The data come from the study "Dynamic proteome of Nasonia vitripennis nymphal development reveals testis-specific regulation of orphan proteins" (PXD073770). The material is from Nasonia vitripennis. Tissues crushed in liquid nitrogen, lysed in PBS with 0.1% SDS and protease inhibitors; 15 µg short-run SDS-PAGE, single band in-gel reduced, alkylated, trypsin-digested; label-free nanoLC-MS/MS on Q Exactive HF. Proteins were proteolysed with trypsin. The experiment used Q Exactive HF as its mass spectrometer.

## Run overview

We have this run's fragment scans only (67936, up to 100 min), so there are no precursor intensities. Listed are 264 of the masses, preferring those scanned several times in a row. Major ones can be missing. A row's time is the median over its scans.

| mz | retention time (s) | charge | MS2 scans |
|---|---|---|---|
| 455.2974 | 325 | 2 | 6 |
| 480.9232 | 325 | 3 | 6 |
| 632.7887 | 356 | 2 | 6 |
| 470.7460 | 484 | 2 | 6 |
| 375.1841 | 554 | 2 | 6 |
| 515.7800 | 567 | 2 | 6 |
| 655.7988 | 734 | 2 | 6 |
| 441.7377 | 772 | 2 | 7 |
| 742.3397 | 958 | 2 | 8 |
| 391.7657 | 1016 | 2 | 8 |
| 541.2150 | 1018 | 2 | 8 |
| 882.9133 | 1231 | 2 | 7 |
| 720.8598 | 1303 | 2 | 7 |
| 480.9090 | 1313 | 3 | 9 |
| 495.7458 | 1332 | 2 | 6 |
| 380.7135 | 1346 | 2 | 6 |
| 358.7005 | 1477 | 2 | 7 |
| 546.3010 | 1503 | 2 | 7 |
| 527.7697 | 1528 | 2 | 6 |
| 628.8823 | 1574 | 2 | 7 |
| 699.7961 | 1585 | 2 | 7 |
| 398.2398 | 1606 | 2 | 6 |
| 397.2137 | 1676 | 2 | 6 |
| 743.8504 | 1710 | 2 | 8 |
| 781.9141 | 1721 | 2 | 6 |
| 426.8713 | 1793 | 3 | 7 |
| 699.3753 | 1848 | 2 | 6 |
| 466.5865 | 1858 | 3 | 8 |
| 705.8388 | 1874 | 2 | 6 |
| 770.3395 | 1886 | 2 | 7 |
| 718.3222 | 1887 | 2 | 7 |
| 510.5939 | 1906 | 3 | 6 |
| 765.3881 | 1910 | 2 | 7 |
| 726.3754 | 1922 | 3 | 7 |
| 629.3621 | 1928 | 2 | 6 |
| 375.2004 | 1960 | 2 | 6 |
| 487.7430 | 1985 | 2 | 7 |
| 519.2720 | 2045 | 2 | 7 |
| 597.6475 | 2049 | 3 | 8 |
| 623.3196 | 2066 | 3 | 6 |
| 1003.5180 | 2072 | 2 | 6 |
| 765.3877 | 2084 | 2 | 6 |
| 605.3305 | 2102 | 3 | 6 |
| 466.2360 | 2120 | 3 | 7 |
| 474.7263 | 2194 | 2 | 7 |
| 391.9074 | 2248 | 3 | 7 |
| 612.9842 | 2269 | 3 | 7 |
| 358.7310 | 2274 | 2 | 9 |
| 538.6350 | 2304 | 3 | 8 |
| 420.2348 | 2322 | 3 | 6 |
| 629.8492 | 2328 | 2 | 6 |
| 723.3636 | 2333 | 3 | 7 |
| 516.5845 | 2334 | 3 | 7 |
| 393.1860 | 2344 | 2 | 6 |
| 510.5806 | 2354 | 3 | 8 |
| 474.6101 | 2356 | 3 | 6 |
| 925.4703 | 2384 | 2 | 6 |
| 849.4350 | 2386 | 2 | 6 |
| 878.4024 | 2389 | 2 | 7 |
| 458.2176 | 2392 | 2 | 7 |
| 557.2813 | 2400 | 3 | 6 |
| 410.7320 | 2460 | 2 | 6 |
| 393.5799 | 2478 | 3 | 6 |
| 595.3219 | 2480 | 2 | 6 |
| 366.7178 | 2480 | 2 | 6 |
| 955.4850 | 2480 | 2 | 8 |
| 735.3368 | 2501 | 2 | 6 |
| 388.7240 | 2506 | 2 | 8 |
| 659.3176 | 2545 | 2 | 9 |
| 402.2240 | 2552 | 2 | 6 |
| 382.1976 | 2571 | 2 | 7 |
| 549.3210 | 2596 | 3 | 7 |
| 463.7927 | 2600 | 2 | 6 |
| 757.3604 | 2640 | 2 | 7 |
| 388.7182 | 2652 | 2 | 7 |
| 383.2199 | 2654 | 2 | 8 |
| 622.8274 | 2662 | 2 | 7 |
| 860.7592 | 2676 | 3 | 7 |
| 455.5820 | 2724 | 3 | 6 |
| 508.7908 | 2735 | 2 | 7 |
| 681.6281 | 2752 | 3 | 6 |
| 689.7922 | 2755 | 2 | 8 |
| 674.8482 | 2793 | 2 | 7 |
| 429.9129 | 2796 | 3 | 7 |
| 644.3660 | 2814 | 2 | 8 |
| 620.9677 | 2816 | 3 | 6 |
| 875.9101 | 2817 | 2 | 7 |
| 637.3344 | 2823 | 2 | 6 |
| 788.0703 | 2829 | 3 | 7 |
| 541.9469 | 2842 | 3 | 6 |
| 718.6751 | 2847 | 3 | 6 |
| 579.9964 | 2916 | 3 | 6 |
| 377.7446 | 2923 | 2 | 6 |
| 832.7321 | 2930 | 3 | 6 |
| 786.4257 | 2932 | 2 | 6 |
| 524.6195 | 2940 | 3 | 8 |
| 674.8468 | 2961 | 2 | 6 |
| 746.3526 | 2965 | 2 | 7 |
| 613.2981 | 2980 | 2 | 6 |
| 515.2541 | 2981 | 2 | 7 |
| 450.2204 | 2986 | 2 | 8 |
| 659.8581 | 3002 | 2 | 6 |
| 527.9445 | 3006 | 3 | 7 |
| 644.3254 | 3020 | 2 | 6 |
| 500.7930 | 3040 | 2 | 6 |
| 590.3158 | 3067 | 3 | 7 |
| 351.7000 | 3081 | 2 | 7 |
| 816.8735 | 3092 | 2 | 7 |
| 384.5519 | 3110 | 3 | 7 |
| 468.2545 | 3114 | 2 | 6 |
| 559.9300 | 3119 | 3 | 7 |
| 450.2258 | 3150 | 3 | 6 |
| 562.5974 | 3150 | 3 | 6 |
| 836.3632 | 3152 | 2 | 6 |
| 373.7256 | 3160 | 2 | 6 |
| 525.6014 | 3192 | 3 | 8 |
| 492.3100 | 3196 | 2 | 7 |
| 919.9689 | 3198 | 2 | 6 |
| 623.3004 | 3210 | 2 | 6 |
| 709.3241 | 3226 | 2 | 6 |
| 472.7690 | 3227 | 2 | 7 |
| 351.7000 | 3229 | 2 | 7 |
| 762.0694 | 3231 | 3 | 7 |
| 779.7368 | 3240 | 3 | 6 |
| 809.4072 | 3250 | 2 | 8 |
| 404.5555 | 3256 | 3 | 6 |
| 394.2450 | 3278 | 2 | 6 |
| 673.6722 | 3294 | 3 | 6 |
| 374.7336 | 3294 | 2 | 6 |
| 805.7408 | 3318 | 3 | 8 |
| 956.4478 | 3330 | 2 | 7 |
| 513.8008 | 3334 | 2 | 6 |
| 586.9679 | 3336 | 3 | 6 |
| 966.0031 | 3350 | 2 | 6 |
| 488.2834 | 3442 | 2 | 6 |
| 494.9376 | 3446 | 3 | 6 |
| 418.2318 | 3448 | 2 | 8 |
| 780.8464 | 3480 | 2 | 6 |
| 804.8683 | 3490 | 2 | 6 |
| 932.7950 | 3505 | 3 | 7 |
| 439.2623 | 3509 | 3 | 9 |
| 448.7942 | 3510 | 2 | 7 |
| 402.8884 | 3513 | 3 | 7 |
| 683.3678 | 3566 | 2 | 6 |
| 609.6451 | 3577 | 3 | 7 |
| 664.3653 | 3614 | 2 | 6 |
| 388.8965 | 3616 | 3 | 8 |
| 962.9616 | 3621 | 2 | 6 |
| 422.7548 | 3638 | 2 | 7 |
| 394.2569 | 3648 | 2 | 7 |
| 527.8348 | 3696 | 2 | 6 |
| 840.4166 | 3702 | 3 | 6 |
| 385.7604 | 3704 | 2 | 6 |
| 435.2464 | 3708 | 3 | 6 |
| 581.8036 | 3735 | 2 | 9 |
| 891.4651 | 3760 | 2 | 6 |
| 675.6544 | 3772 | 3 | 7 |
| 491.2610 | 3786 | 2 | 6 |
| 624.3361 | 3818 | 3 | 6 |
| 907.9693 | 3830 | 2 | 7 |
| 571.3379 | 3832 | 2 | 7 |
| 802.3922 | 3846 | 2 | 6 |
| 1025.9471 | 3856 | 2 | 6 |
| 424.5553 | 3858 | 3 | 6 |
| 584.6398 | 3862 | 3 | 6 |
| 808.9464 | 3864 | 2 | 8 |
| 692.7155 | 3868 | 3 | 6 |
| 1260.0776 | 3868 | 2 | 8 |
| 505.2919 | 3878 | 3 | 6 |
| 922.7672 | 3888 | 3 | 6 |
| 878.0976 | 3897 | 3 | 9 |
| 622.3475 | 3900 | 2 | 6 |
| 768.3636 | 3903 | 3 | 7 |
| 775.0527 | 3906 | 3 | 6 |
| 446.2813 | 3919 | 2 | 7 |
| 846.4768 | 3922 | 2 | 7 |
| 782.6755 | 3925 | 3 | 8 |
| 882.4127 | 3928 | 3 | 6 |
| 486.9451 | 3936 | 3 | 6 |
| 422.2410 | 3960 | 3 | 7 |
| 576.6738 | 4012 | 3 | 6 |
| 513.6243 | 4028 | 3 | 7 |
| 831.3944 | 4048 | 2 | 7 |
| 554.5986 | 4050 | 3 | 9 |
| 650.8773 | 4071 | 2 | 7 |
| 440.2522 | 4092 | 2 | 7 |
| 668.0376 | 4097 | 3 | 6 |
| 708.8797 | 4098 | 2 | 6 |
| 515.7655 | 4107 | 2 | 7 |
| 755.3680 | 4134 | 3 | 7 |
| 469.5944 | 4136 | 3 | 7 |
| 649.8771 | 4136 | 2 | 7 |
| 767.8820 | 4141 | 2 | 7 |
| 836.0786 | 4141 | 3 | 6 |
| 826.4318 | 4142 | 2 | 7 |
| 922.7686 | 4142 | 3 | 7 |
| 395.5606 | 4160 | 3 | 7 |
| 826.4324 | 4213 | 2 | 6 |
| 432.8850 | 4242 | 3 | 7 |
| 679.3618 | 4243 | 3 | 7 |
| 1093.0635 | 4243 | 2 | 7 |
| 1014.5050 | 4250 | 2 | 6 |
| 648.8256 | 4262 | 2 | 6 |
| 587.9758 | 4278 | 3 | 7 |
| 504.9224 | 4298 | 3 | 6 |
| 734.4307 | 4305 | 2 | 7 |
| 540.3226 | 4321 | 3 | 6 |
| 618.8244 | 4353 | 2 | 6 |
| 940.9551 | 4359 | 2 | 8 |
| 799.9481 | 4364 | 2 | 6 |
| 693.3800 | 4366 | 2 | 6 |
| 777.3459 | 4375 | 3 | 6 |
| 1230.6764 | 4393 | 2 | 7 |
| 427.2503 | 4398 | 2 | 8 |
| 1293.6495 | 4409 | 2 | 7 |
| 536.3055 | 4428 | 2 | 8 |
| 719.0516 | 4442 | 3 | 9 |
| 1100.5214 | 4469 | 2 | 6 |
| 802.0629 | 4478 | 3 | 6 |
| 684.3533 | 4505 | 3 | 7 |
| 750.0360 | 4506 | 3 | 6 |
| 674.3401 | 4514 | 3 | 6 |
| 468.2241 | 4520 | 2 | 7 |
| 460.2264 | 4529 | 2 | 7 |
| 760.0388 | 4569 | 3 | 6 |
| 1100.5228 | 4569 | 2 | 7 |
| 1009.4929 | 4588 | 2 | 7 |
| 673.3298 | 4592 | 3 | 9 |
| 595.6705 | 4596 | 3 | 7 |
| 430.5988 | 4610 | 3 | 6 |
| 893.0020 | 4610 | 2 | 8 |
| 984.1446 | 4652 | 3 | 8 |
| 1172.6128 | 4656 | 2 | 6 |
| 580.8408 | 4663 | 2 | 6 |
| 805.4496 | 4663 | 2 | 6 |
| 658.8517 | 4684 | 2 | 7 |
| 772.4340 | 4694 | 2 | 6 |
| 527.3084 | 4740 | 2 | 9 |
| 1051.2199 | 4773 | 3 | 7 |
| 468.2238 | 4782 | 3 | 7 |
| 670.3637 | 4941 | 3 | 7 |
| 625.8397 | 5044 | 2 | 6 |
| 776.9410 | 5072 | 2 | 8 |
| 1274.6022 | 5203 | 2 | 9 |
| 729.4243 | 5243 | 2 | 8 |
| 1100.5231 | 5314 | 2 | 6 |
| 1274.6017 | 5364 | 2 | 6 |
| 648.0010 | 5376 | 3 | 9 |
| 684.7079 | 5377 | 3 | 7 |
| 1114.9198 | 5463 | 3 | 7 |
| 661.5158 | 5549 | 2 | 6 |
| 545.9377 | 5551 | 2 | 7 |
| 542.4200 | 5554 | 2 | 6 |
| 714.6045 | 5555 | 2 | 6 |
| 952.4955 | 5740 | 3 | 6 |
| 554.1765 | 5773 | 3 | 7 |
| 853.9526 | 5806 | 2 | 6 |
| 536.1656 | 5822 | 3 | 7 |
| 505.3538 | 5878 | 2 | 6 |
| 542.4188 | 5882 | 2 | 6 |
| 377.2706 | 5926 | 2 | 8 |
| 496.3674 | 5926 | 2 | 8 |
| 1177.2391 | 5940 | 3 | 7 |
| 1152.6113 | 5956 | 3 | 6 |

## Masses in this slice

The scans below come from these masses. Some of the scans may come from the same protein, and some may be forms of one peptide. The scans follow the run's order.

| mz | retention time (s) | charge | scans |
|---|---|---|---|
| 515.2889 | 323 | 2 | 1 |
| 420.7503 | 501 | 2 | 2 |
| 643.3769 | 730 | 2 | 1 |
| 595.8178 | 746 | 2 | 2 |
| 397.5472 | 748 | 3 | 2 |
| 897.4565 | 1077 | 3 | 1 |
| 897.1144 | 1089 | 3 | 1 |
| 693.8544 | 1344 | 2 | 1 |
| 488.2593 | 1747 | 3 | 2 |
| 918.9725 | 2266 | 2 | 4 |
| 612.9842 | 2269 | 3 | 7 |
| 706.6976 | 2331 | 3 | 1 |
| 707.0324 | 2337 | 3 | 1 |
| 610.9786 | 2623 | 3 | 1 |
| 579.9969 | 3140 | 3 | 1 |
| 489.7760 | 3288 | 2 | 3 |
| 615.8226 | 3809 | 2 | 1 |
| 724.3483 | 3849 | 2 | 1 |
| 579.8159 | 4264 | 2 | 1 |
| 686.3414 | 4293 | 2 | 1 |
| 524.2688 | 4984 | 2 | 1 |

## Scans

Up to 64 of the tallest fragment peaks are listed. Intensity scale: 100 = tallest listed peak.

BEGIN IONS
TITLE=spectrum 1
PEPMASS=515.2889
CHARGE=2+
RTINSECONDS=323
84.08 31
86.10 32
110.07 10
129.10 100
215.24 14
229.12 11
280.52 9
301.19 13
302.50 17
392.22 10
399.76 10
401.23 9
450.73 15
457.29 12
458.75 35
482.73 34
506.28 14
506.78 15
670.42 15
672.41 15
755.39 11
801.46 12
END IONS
Peak assignments:
y3 301.19
y4 457.29
y6 672.41
y7 801.46
y7++ 401.23
y8++ 458.75
b2 229.12
y1-H2O 129.10
y7-H2O++ 392.22
precursor-H2O++ 506.28
precursor-NH3++ 506.78
immonium K-NH3 84.08
immonium L/I 86.10
Assignment: IDESKRPGK
Posterior probability: 0.99

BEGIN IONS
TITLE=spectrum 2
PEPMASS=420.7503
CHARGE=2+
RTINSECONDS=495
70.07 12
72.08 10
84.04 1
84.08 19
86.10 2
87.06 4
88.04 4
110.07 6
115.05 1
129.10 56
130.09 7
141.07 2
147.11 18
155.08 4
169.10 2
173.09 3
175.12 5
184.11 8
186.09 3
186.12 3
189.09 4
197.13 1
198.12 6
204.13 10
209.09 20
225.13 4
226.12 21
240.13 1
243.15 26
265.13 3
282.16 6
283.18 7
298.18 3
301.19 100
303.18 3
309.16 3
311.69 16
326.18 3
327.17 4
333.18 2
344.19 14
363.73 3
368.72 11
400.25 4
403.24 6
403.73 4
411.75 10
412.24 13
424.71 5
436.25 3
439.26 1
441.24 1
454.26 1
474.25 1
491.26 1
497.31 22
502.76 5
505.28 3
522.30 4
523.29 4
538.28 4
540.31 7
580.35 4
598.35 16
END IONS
Peak assignments:
y1 147.11
y2 204.13
y3 301.19
y4 400.25
y5 497.31
y6 598.35
y7++ 363.73
b2 243.15
b3 344.19
b4 441.24
b5 540.31
y1-H2O 129.10
y1-NH3 130.09
y2-H2O 186.12
y3-H2O 283.18
y6-H2O 580.35
b2-H2O 225.13
b2-NH3 226.12
b3-H2O 326.18
b3-NH3 327.17
b5-H2O 522.30
b5-NH3 523.29
a1 87.06
precursor-H2O++ 411.75
precursor-NH3++ 412.24
int(PG) 155.08
int(PV) 197.13
int(TPV) 298.18
immonium P 70.07
immonium V 72.08
immonium K-NH3 84.08
Assignment: NKTPVPGK
Posterior probability: 0.99

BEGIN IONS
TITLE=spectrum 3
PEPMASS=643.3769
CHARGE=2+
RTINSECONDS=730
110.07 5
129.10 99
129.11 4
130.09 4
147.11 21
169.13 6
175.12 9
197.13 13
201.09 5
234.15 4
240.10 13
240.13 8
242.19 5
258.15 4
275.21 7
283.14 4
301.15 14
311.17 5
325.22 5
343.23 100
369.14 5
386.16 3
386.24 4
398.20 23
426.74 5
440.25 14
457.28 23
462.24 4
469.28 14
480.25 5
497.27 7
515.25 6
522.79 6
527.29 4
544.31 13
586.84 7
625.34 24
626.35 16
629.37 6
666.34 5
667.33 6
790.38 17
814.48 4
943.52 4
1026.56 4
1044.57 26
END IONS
Peak assignments:
y1 147.11
y2 234.15
y6 629.37
y8 814.48
y9 943.52
y10 1044.57
y10++ 522.79
y11++ 586.84
b2 242.19
b3 343.23
y1-H2O 129.10
y1-NH3 130.09
y10-H2O 1026.56
b3-H2O 325.22
Assignment: IKTEGKPNIASK
Posterior probability: 0.99

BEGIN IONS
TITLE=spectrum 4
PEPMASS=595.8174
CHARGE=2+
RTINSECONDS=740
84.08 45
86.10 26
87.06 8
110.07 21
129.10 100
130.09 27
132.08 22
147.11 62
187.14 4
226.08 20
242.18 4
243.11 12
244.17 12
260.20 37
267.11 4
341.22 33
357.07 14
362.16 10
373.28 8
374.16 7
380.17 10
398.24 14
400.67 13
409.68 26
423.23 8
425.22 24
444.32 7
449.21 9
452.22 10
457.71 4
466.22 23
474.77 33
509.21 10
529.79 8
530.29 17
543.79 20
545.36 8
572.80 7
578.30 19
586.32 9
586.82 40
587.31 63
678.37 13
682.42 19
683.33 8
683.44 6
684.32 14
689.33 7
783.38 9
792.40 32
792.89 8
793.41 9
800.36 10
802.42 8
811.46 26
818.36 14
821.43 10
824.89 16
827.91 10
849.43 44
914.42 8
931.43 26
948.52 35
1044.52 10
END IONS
Peak assignments:
y1 147.11
y2 260.20
y3 373.28
y4 444.32
y5 545.36
y6 682.42
y7 811.46
y8 948.52
y8++ 474.77
b2 243.11
b3 380.17
b4 509.21
b6++ 374.16
b7 818.36
b7++ 409.68
b8 931.43
b8++ 466.22
b9 1044.52
y1-H2O 129.10
y1-NH3 130.09
y2-H2O 242.18
y9-H2O++ 529.79
y9-NH3++ 530.29
b2-NH3 226.08
b3-H2O 362.16
b7-H2O++ 400.67
b8-NH3++ 457.71
a1 87.06
precursor-H2O++ 586.82
precursor-NH3++ 587.31
int(HE) 267.11
immonium K-NH3 84.08
immonium L/I 86.10
immonium H 110.07
Assignment: NQHEHTALLK
Posterior probability: 0.99

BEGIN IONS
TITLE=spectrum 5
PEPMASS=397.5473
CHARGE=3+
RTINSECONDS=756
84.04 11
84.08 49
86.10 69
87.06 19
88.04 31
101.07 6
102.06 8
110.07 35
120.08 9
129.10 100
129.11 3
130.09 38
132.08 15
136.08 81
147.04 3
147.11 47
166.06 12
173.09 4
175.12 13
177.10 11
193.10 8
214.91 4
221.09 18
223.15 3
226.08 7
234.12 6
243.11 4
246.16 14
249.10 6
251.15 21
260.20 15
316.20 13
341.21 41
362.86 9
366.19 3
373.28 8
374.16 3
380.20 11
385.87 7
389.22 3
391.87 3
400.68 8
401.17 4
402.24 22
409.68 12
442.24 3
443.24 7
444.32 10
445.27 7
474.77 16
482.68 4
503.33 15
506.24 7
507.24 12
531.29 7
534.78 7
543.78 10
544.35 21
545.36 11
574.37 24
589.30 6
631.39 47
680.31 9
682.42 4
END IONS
The same neutral mass as scan 4, in a different charge state and at about the same time. The peaks in common include that scan's b7++, y1, y2, y3, y4, y5, y6 and y8++.
Peak assignments:
y1 147.11
y2 260.20
y3 373.28
y4 444.32
y5 545.36
y6 682.42
y8++ 474.77
b2 243.11
b6++ 374.16
b7++ 409.68
y1-H2O 129.10
y1-NH3 130.09
b2-NH3 226.08
b7-H2O++ 400.68
a1 87.06
precursor-NH3+++ 391.87
immonium E-H2O 84.04
immonium K-NH3 84.08
immonium L/I 86.10
immonium Q 101.07
immonium E 102.06
immonium H 110.07
Assignment: NQHEHTALLK
Posterior probability: 0.99

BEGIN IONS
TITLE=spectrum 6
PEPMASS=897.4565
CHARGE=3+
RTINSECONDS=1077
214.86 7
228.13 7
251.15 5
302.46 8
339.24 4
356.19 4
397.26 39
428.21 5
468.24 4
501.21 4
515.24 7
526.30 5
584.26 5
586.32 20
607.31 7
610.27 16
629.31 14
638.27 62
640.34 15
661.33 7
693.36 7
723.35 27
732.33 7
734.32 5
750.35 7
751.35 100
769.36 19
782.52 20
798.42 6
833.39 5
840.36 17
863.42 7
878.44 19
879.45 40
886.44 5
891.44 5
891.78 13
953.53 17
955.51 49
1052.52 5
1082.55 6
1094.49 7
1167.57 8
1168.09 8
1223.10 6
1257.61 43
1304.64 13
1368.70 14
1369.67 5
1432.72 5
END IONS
Peak assignments:
y5 586.32
y12 1257.61
y12++ 629.31
y13++ 693.36
y15++ 798.42
y23++ 1167.57
b2 228.13
b3 356.19
b8 769.36
b11 1094.49
b13 1304.64
b14 1432.72
b21++ 1052.52
y24-NH3++ 1223.10
b8-H2O 751.35
precursor-NH3+++ 891.44
int(PIK) 339.24
precursor-NH3+++ iso1 891.78
Assignment: LNQGNGNAHSTPIKPSSGSQQPVNEK at M+1
Posterior probability: 0.90

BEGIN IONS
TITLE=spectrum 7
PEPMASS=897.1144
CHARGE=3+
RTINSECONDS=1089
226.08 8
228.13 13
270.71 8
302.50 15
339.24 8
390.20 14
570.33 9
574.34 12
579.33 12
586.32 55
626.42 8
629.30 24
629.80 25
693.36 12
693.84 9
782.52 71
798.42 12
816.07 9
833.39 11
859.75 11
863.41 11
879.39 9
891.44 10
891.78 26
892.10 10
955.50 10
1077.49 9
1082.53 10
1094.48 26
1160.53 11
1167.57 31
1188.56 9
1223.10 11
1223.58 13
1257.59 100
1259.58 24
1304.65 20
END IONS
Peak assignments:
y3 390.20
y5 586.32
y12 1257.59
y12++ 629.30
y13++ 693.36
y15++ 798.42
y23++ 1167.57
b2 228.13
b11 1094.48
y24-NH3++ 1223.10
precursor-NH3+++ 891.44
int(PIK) 339.24
y12++ iso1 629.80
precursor-NH3+++ iso1 891.78
Assignment: LNQGNGNAHSTPIKPSSGSQQPVNEK
Posterior probability: 0.90

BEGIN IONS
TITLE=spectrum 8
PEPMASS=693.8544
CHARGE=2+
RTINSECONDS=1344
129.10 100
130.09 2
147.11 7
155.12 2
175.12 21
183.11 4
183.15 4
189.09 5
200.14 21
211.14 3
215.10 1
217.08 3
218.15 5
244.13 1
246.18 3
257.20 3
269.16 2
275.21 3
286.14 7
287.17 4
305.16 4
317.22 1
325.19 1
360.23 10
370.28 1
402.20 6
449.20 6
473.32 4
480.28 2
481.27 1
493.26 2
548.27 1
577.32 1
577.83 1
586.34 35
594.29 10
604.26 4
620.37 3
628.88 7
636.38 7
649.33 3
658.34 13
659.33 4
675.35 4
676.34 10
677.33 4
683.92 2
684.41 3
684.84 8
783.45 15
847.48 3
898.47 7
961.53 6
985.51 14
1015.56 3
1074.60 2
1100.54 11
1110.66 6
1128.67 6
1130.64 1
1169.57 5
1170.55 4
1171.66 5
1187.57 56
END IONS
Peak assignments:
y1 175.12
y3 360.23
y4 473.32
y5 636.38
y6 783.45
y7 898.47
y8 985.51
y8++ 493.26
y9 1100.54
y10 1187.57
y10++ 594.29
y11++ 658.34
b2 200.14
b3 287.17
b4 402.20
b6 604.26
y10-H2O 1169.57
y10-NH3 1170.55
y11-H2O++ 649.33
b2-NH3 183.11
b3-H2O 269.16
Assignment: AKSDSDFYIGKR
Posterior probability: 0.99

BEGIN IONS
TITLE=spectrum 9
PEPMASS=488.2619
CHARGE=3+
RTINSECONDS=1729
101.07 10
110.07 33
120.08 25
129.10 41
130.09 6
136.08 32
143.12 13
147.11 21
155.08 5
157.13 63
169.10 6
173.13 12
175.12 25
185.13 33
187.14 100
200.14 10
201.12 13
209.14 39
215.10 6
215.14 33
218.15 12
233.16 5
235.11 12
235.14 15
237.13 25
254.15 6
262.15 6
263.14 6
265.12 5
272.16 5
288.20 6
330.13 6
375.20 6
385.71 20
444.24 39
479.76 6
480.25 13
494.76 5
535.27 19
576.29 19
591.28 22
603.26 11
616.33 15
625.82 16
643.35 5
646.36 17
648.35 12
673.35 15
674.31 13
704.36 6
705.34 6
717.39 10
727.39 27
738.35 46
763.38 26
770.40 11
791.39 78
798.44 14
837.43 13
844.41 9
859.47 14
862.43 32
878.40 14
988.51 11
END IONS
Peak assignments:
y1 175.12
y2 262.15
y7 791.39
b2 215.14
a2 187.14
Assignment: TINDKVEAVETSR at M+1
Posterior probability: 0.15
Alternatives: ALSDGFFYTVLTK at M+1 (0.10)
Another sequence also explains some of the peaks.

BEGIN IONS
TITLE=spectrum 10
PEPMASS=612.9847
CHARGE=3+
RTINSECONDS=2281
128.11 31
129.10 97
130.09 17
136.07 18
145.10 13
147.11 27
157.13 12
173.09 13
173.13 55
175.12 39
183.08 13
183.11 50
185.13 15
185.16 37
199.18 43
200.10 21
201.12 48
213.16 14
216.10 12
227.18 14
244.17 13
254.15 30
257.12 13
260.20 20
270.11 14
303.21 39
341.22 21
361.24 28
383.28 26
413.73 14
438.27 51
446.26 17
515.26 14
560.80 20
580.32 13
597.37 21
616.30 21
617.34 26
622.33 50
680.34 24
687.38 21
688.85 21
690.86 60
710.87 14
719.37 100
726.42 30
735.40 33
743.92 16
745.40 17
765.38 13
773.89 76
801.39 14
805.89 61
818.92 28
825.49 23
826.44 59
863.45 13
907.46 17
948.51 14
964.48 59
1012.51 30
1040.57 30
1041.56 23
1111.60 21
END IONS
Peak assignments:
y1 147.11
y2 260.20
y3 361.24
y5 597.37
y6 726.42
y7 825.49
y9 1040.57
y10 1111.60
y13++ 690.86
y14++ 719.37
y16++ 818.92
b2 201.12
y1-H2O 129.10
y1-NH3 130.09
b2-H2O 183.11
b3-H2O 254.15
a2 173.13
a3 244.17
int(AQG) 257.12
int(PGD) 270.11
Assignment: VTAQGPGDASQVEHVTLK
Posterior probability: 0.99

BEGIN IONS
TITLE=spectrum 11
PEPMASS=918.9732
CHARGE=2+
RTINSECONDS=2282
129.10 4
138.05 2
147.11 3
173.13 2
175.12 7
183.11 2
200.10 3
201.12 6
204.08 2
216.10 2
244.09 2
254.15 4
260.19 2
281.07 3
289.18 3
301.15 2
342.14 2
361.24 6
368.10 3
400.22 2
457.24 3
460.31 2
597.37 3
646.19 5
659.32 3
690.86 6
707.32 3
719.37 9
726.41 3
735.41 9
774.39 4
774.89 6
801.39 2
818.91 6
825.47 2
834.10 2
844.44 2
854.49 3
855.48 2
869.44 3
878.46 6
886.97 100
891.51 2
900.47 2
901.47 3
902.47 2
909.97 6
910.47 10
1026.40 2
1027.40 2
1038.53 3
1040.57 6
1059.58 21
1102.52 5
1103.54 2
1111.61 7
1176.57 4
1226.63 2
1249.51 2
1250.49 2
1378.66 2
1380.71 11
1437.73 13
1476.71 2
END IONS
Same neutral mass as scan 10, in a different charge state and at about the same time. Shared peaks include that scan's y5, y6, y7, y9, y10, y13++, y14++ and y16++.
Peak assignments:
y1 147.11
y2 260.19
y3 361.24
y4 460.31
y5 597.37
y6 726.41
y7 825.47
y9 1040.57
y10 1111.61
y11 1226.63
y13 1380.71
y13++ 690.86
y14 1437.73
y14++ 719.37
y16++ 818.91
y17++ 869.44
b2 201.12
b4 400.22
b5 457.24
b15 1476.71
y1-H2O 129.10
y15-H2O++ 774.39
y15-NH3++ 774.89
b2-H2O 183.11
b3-H2O 254.15
a2 173.13
precursor-H2O++ 909.97
precursor-NH3++ 910.47
int(GDA) 244.09
int(TAQ) 301.15
Assignment: VTAQGPGDASQVEHVTLK
Posterior probability: 0.99

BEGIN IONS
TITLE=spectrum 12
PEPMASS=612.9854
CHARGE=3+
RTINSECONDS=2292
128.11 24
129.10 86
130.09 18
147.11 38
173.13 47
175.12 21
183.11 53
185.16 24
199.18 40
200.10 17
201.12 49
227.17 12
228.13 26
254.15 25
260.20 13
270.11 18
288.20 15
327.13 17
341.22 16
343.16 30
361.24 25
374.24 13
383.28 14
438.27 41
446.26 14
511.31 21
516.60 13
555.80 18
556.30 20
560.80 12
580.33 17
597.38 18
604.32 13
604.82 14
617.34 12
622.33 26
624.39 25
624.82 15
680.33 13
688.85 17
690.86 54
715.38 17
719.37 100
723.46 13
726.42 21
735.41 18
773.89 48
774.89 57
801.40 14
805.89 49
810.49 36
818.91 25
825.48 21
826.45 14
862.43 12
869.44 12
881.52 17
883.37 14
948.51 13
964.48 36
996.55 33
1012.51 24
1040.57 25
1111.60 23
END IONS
The same precursor as scan 10 and at about the same time. Shared peaks include scan 10's y5, y6, y7, y9, y10, y13++, y14++ and y16++.
Peak assignments:
y1 147.11
y2 260.20
y3 361.24
y5 597.38
y6 726.42
y7 825.48
y9 1040.57
y10 1111.60
y10++ 556.30
y13++ 690.86
y14++ 719.37
y16++ 818.91
y17++ 869.44
b2 201.12
y1-H2O 129.10
y1-NH3 130.09
y11-H2O++ 604.82
y15-NH3++ 774.89
b2-H2O 183.11
b3-H2O 254.15
a2 173.13
int(PGD) 270.11
int(GPGD) 327.13
Assignment: VTAQGPGDASQVEHVTLK
Posterior probability: 0.99

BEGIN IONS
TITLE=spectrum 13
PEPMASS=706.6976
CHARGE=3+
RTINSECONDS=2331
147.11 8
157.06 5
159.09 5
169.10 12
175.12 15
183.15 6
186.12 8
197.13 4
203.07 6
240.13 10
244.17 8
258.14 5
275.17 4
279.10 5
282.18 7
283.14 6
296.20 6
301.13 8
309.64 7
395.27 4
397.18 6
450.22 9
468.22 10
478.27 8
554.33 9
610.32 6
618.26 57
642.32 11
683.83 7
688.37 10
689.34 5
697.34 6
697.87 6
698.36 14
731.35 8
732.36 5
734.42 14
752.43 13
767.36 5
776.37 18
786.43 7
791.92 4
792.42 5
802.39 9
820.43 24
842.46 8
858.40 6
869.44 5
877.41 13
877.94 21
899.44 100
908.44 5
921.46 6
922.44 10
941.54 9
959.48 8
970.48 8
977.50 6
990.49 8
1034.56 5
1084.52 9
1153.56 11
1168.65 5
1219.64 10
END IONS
Peak assignments:
y1 175.12
y5 618.26
y5++ 309.64
y6 731.35
y7 802.39
y8 899.44
y8++ 450.22
y9 970.48
y10 1084.52
y13++ 683.83
b6 554.33
b8 752.43
b11 1034.56
b13 1219.64
b13++ 610.32
b8-H2O 734.42
int(AP) 169.10
int(GK) 186.12
int(APA) 240.13
int(PAL) 282.18
int(PGQ) 283.14
int(PGQN) 397.18
int(PGQNA) 468.22
Assignment: GGKPITPTPGQNAPALPGC(cam)ER
Posterior probability: 0.90

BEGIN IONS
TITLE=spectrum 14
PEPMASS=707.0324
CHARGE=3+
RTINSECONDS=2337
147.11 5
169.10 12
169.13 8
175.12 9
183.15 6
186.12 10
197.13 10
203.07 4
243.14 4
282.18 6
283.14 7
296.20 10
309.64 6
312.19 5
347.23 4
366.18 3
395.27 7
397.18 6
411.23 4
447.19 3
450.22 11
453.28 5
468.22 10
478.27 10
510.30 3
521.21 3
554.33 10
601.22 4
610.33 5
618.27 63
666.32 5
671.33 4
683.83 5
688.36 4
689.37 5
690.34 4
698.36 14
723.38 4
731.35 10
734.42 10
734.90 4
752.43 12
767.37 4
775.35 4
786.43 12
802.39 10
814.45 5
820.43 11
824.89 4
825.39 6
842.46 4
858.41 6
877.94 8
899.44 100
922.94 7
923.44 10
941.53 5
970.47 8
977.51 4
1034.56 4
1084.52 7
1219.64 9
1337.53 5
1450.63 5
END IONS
Peak assignments:
y1 175.12
y4 521.21
y5 618.27
y5++ 309.64
y6 731.35
y6++ 366.18
y7 802.39
y8 899.44
y8++ 450.22
y9 970.47
y10 1084.52
y13++ 683.83
b3 243.14
b5 453.28
b6 554.33
b8 752.43
b11 1034.56
b13 1219.64
b13++ 610.33
y16-NH3++ 824.89
b8-H2O 734.42
int(AP) 169.10
int(GK) 186.12
int(PAL) 282.18
int(PGQ) 283.14
int(PIT) 312.19
int(PGQN) 397.18
int(PGQNA) 468.22
Assignment: GGKPITPTPGQNAPALPGC(cam)ER at M+1
Posterior probability: 0.99

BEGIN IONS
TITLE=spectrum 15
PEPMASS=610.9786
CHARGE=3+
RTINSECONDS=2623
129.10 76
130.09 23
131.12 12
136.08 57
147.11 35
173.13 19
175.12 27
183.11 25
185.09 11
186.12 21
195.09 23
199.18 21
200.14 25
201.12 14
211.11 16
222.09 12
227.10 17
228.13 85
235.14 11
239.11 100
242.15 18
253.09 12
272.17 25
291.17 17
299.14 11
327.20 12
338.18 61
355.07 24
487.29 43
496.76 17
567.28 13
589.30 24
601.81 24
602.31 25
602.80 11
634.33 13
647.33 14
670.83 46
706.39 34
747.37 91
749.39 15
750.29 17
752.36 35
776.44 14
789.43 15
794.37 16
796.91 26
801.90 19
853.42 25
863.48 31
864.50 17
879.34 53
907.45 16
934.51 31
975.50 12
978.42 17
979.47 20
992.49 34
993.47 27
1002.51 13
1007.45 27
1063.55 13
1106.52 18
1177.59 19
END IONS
Peak assignments:
y1 147.11
y3 291.17
y5 487.29
y6 602.31
y11++ 634.33
y13++ 747.37
y14++ 796.91
b2 239.11
b3 338.18
y1-H2O 129.10
y1-NH3 130.09
y5-H2O++ 235.14
Assignment: THVPEFFTNRDPVGSK
Posterior probability: 0.90
Probable second peptide in the scan: INVYYNEASGGKYVPR [z=3] - y1 175.12, b2 228.13, y2 272.17, b3 327.20, y7 776.44, y9 934.51, y10 1063.55, y11 1177.59

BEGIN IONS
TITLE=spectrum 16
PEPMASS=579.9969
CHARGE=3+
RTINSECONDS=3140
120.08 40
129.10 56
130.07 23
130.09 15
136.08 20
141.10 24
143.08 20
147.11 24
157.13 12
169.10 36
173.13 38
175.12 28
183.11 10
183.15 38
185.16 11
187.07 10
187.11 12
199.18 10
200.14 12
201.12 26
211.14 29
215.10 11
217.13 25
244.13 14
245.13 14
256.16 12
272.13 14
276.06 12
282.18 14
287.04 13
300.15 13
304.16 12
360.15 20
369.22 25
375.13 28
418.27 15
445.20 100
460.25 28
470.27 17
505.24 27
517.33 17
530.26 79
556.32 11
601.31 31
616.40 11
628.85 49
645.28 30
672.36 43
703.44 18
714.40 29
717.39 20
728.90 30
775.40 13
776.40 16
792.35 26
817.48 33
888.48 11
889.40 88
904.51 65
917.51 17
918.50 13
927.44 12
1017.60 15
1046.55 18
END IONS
Peak assignments:
y1 175.12
y4 460.25
y6 717.39
y8 917.51
y9 1046.55
y11++ 628.85
y12++ 672.36
y13++ 728.90
y15+++ 556.32
b2 169.10
b3 282.18
b9-H2O 904.51
a2 141.10
Assignment: APILSPIETVEKPTSR
Posterior probability: 0.99
Probable second peptide in the scan: AALSNSVVSALK [z=2] - b2 143.08, y1 147.11, b3 256.16, y4 418.27, y5 517.33, y6 616.40, y7 703.44, y8 817.48, y10 1017.60

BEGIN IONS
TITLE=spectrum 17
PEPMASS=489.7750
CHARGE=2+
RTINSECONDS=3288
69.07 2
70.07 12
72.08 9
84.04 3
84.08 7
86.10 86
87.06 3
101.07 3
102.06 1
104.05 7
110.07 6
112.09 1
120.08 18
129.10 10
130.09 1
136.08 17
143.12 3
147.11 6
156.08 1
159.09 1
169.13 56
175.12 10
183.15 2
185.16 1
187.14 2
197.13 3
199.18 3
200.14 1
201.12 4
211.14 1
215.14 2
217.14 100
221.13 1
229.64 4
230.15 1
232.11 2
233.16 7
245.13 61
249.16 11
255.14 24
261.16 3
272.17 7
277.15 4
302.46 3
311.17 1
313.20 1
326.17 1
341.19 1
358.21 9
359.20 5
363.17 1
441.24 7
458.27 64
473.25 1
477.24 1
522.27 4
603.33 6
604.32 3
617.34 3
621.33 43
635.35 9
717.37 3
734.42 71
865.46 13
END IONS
Peak assignments:
y4 458.27
y4++ 229.64
y5 621.33
y5++ 311.17
y6 734.42
y7 865.46
b2 245.13
b3 358.21
y4-NH3 441.24
y4-NH3++ 221.13
y6-NH3++ 359.20
a2 217.14
int(LY-CO) 249.16
int(LY) 277.15
int(PSR) 341.19
immonium P 70.07
immonium V 72.08
immonium L/I 86.10
immonium M 104.05
immonium R-NH3 112.09
immonium Y 136.08
Assignment: IMLYPSRV
Posterior probability: 0.98

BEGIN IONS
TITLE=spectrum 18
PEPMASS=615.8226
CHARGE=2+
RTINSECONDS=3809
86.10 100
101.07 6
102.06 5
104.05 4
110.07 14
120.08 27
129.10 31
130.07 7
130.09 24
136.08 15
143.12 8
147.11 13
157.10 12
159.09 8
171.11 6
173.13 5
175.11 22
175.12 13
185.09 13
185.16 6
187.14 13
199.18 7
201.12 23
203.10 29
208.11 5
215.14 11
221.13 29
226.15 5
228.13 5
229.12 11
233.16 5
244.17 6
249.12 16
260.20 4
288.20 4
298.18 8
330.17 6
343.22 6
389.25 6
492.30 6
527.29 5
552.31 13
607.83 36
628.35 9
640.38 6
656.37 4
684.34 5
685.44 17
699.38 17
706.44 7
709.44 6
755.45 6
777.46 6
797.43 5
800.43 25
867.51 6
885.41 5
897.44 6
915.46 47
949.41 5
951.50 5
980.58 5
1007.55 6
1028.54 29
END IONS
Peak assignments:
y1 175.12
y2 288.20
y3 389.25
y4 552.31
y5 699.38
y6 800.43
y7 915.46
y8 1028.54
b2 203.10
y7-H2O 897.44
b2-H2O 185.09
b3-H2O 298.18
a2 175.11
int(TI-CO) 187.14
int(ID-CO) 201.12
int(TI) 215.14
int(TF-CO) 221.13
int(ID) 229.12
int(TF) 249.12
int(TID) 330.17
immonium L/I 86.10
immonium F 120.08
immonium Y 136.08
Assignment: TTIDTFYTIR
Posterior probability: 0.99

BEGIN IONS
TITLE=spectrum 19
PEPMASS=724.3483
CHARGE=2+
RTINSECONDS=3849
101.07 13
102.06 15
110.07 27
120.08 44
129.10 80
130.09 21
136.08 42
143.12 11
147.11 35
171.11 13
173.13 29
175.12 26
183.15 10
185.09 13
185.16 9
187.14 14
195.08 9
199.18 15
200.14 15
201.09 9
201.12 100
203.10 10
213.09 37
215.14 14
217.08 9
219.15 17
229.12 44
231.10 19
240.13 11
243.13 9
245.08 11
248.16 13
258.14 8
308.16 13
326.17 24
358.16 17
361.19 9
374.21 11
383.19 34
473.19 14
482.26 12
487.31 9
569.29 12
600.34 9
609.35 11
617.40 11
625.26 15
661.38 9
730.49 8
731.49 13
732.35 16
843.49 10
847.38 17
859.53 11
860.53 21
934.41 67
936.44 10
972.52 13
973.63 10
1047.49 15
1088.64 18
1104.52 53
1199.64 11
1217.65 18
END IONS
Peak assignments:
y1 147.11
y2 248.16
y4 482.26
y5 569.29
y6 732.35
y7 847.38
y8 934.41
y9 1047.49
y10 1104.52
b2 231.10
y1-H2O 129.10
y1-NH3 130.09
b2-H2O 213.09
b3-H2O 326.17
b4-H2O 383.19
a1 102.06
a2 203.10
int(GLS-H2O) 240.13
int(GLS) 258.14
immonium F 120.08
immonium Y 136.08
Assignment: ETIGLSDYSSFTK
Posterior probability: 0.99

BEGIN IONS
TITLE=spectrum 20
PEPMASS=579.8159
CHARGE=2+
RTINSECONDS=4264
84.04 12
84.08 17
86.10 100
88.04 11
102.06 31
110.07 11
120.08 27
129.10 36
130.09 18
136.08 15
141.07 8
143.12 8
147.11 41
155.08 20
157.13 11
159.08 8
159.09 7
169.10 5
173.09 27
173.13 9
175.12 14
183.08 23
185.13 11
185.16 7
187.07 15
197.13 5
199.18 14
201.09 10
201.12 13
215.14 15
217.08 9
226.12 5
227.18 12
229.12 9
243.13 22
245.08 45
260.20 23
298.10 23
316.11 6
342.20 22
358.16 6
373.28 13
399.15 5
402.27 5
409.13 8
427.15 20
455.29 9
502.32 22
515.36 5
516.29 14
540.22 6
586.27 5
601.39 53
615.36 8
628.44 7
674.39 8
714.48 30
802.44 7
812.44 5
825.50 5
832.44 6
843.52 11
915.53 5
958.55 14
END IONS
Peak assignments:
y1 147.11
y2 260.20
y3 373.28
y4 502.32
y5 601.39
y6 714.48
y7 843.52
y8 958.55
b2 201.09
b3 316.11
y1-H2O 129.10
y1-NH3 130.09
y7-H2O 825.50
b2-H2O 183.08
b3-H2O 298.10
b4-H2O 427.15
a1 102.06
a2 173.09
int(AD-CO) 159.08
int(AD) 187.07
int(LI-CO) 199.18
int(VE-CO) 201.12
int(EI-CO) 215.14
int(DE-CO) 217.08
int(LI) 227.18
int(VE) 229.12
int(EI) 243.13
int(DE) 245.08
int(EIV) 342.20
int(DEI) 358.16
int(IVEL) 455.29
immonium E-H2O 84.04
immonium K-NH3 84.08
immonium L/I 86.10
immonium D 88.04
Assignment: EADEIVELIK
Posterior probability: 0.99

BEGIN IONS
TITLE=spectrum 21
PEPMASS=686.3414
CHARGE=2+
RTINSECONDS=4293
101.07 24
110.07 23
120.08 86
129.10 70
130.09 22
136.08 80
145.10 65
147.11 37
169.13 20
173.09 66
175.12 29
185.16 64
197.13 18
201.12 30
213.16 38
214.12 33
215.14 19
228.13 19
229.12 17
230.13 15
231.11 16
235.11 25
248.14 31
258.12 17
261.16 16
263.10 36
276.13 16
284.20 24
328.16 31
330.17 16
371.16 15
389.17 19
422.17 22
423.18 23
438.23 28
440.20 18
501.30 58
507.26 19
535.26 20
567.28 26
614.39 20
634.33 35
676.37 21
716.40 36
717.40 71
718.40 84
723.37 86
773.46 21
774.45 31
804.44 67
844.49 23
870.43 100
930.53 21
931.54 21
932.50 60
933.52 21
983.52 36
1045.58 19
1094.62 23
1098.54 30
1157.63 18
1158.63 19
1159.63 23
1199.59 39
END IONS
Peak assignments:
y1 147.11
y4 438.23
y5 567.28
y7 723.37
y8 870.43
y9 983.52
y10 1098.54
y11 1199.59
b2 173.09
b4 389.17
y1-H2O 129.10
y1-NH3 130.09
b4-H2O 371.16
a2 145.10
int(TDL) 330.17
immonium F 120.08
Assignment: TATDLFGVEGSFK
Posterior probability: 0.99
Probable second peptide in the scan: VNNLQGILNTMR [z=2] - y1 175.12, b2 214.12, b3 328.16, y5 634.33, y7 804.44, y8 932.50, y9 1045.58, y10 1159.63

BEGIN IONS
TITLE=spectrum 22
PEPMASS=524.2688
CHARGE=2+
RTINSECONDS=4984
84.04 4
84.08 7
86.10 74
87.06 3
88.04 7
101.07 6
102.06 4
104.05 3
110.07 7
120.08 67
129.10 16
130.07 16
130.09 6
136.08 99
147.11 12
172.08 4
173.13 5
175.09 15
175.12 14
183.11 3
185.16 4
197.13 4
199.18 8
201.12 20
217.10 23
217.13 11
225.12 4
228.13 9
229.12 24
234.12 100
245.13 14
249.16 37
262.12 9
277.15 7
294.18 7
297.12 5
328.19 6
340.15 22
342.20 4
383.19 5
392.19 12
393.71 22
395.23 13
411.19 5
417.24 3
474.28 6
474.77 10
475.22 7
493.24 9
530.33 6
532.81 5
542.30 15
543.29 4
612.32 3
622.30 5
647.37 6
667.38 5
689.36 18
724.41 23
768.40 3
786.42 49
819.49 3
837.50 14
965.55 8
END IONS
Peak assignments:
y1 147.11
y2 294.18
y3 395.23
y4 542.30
y5 689.36
y6 786.42
y6++ 393.71
b2 262.12
y1-H2O 129.10
y1-NH3 130.09
y2-NH3 277.15
y6-H2O 768.40
a1 87.06
a2 234.12
int(FPF) 392.19
int(PFFT) 493.24
immonium K-NH3 84.08
immonium F 120.08
Assignment: NFPFFTFK
Posterior probability: 0.99
Probable second peptide in the scan: YLDLVQLGHLLER [z=3] - y1 175.12, y3 417.24, y5 667.38, y6 724.41, y7 837.50, y8 965.55

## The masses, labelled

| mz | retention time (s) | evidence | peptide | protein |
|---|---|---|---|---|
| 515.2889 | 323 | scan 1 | IDESKRPGK | CRAL-TRIO domain-containing protein (A0A7M7QBA1) |
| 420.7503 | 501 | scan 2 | NKTPVPGK | Large ribosomal subunit protein eL33 (A0A7M7QF19) |
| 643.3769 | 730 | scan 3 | IKTEGKPNIASK | FAM21/CAPZIP domain-containing protein (A0A7M7T679) |
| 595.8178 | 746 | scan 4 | NQHEHTALLK | Large ribosomal subunit protein eL33 (A0A7M7QF19) |
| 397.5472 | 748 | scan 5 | NQHEHTALLK | Large ribosomal subunit protein eL33 (A0A7M7QF19) |
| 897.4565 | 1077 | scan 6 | LNQGNGNAHSTPIKPSSGSQQPVNEK at M+1 | Uncharacterized protein (A0A7M7J570) |
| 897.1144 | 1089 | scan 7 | LNQGNGNAHSTPIKPSSGSQQPVNEK | Uncharacterized protein (A0A7M7J570) |
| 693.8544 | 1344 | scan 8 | AKSDSDFYIGKR | Large ribosomal subunit protein eL33 (A0A7M7QF19) |
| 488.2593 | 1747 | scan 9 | TINDKVEAVETSR at M+1 (only a guess) | Pyruvate dehydrogenase phosphatase regulatory subunit, mitochondrial (A0A7M7TBT4), if the peptide is right |
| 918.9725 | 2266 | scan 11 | VTAQGPGDASQVEHVTLK | Uncharacterized protein (A0A7M7J570) |
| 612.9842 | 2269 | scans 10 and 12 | VTAQGPGDASQVEHVTLK | Uncharacterized protein (A0A7M7J570) |
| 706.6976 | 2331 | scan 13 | GGKPITPTPGQNAPALPGC(cam)ER | Uncharacterized protein (A0A7M7J570) |
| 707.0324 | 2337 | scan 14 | GGKPITPTPGQNAPALPGC(cam)ER at M+1 | Uncharacterized protein (A0A7M7J570) |
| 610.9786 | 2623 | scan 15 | THVPEFFTNRDPVGSK | CRAL-TRIO domain-containing protein (A0A7M7QBA1) |
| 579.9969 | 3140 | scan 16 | APILSPIETVEKPTSR | FAM21/CAPZIP domain-containing protein (A0A7M7T679) |
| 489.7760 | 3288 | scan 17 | IMLYPSRV | Large ribosomal subunit protein eL33 (A0A7M7QF19) |
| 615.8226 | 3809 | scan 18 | TTIDTFYTIR | CRAL-TRIO domain-containing protein (A0A7M7QBA1) |
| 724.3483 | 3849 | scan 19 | ETIGLSDYSSFTK | Pyruvate dehydrogenase phosphatase regulatory subunit, mitochondrial (A0A7M7TBT4) |
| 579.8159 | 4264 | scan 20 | EADEIVELIK | Uncharacterized protein (A0A7M7J570) |
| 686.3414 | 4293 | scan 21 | TATDLFGVEGSFK | CRAL-TRIO domain-containing protein (A0A7M7QBA1) |
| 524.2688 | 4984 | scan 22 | NFPFFTFK | Pyruvate dehydrogenase phosphatase regulatory subunit, mitochondrial (A0A7M7TBT4) |

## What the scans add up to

- Scans 1, 15, 18 and 21: 4 peptides of CRAL-TRIO domain-containing protein (A0A7M7QBA1). These scans cover residues 61-86, 273-281 and 284-296 of its 301 residues.
- Scans 2, 4, 5, 8 and 17: 4 peptides of Large ribosomal subunit protein eL33 (A0A7M7QF19). These scans cover residues 52-61, 67-78, 87-94 and 137-144 of its 144 residues.
- Scans 3 and 16: 2 peptides of FAM21/CAPZIP domain-containing protein (A0A7M7T679). These scans cover residues 1063-1074 and 1372-1387 of its 1677 residues.
- Scans 6, 7, 10, 11, 12, 13, 14 and 20: 4 peptides of Uncharacterized protein (A0A7M7J570). These scans cover residues 240-270, 297-322 and 332-349 of its 360 residues.
- Scans 19 and 22: 2 peptides of Pyruvate dehydrogenase phosphatase regulatory subunit, mitochondrial (A0A7M7TBT4). These scans cover residues 531-543 and 659-666 of its 892 residues. Scan 9 may belong here too.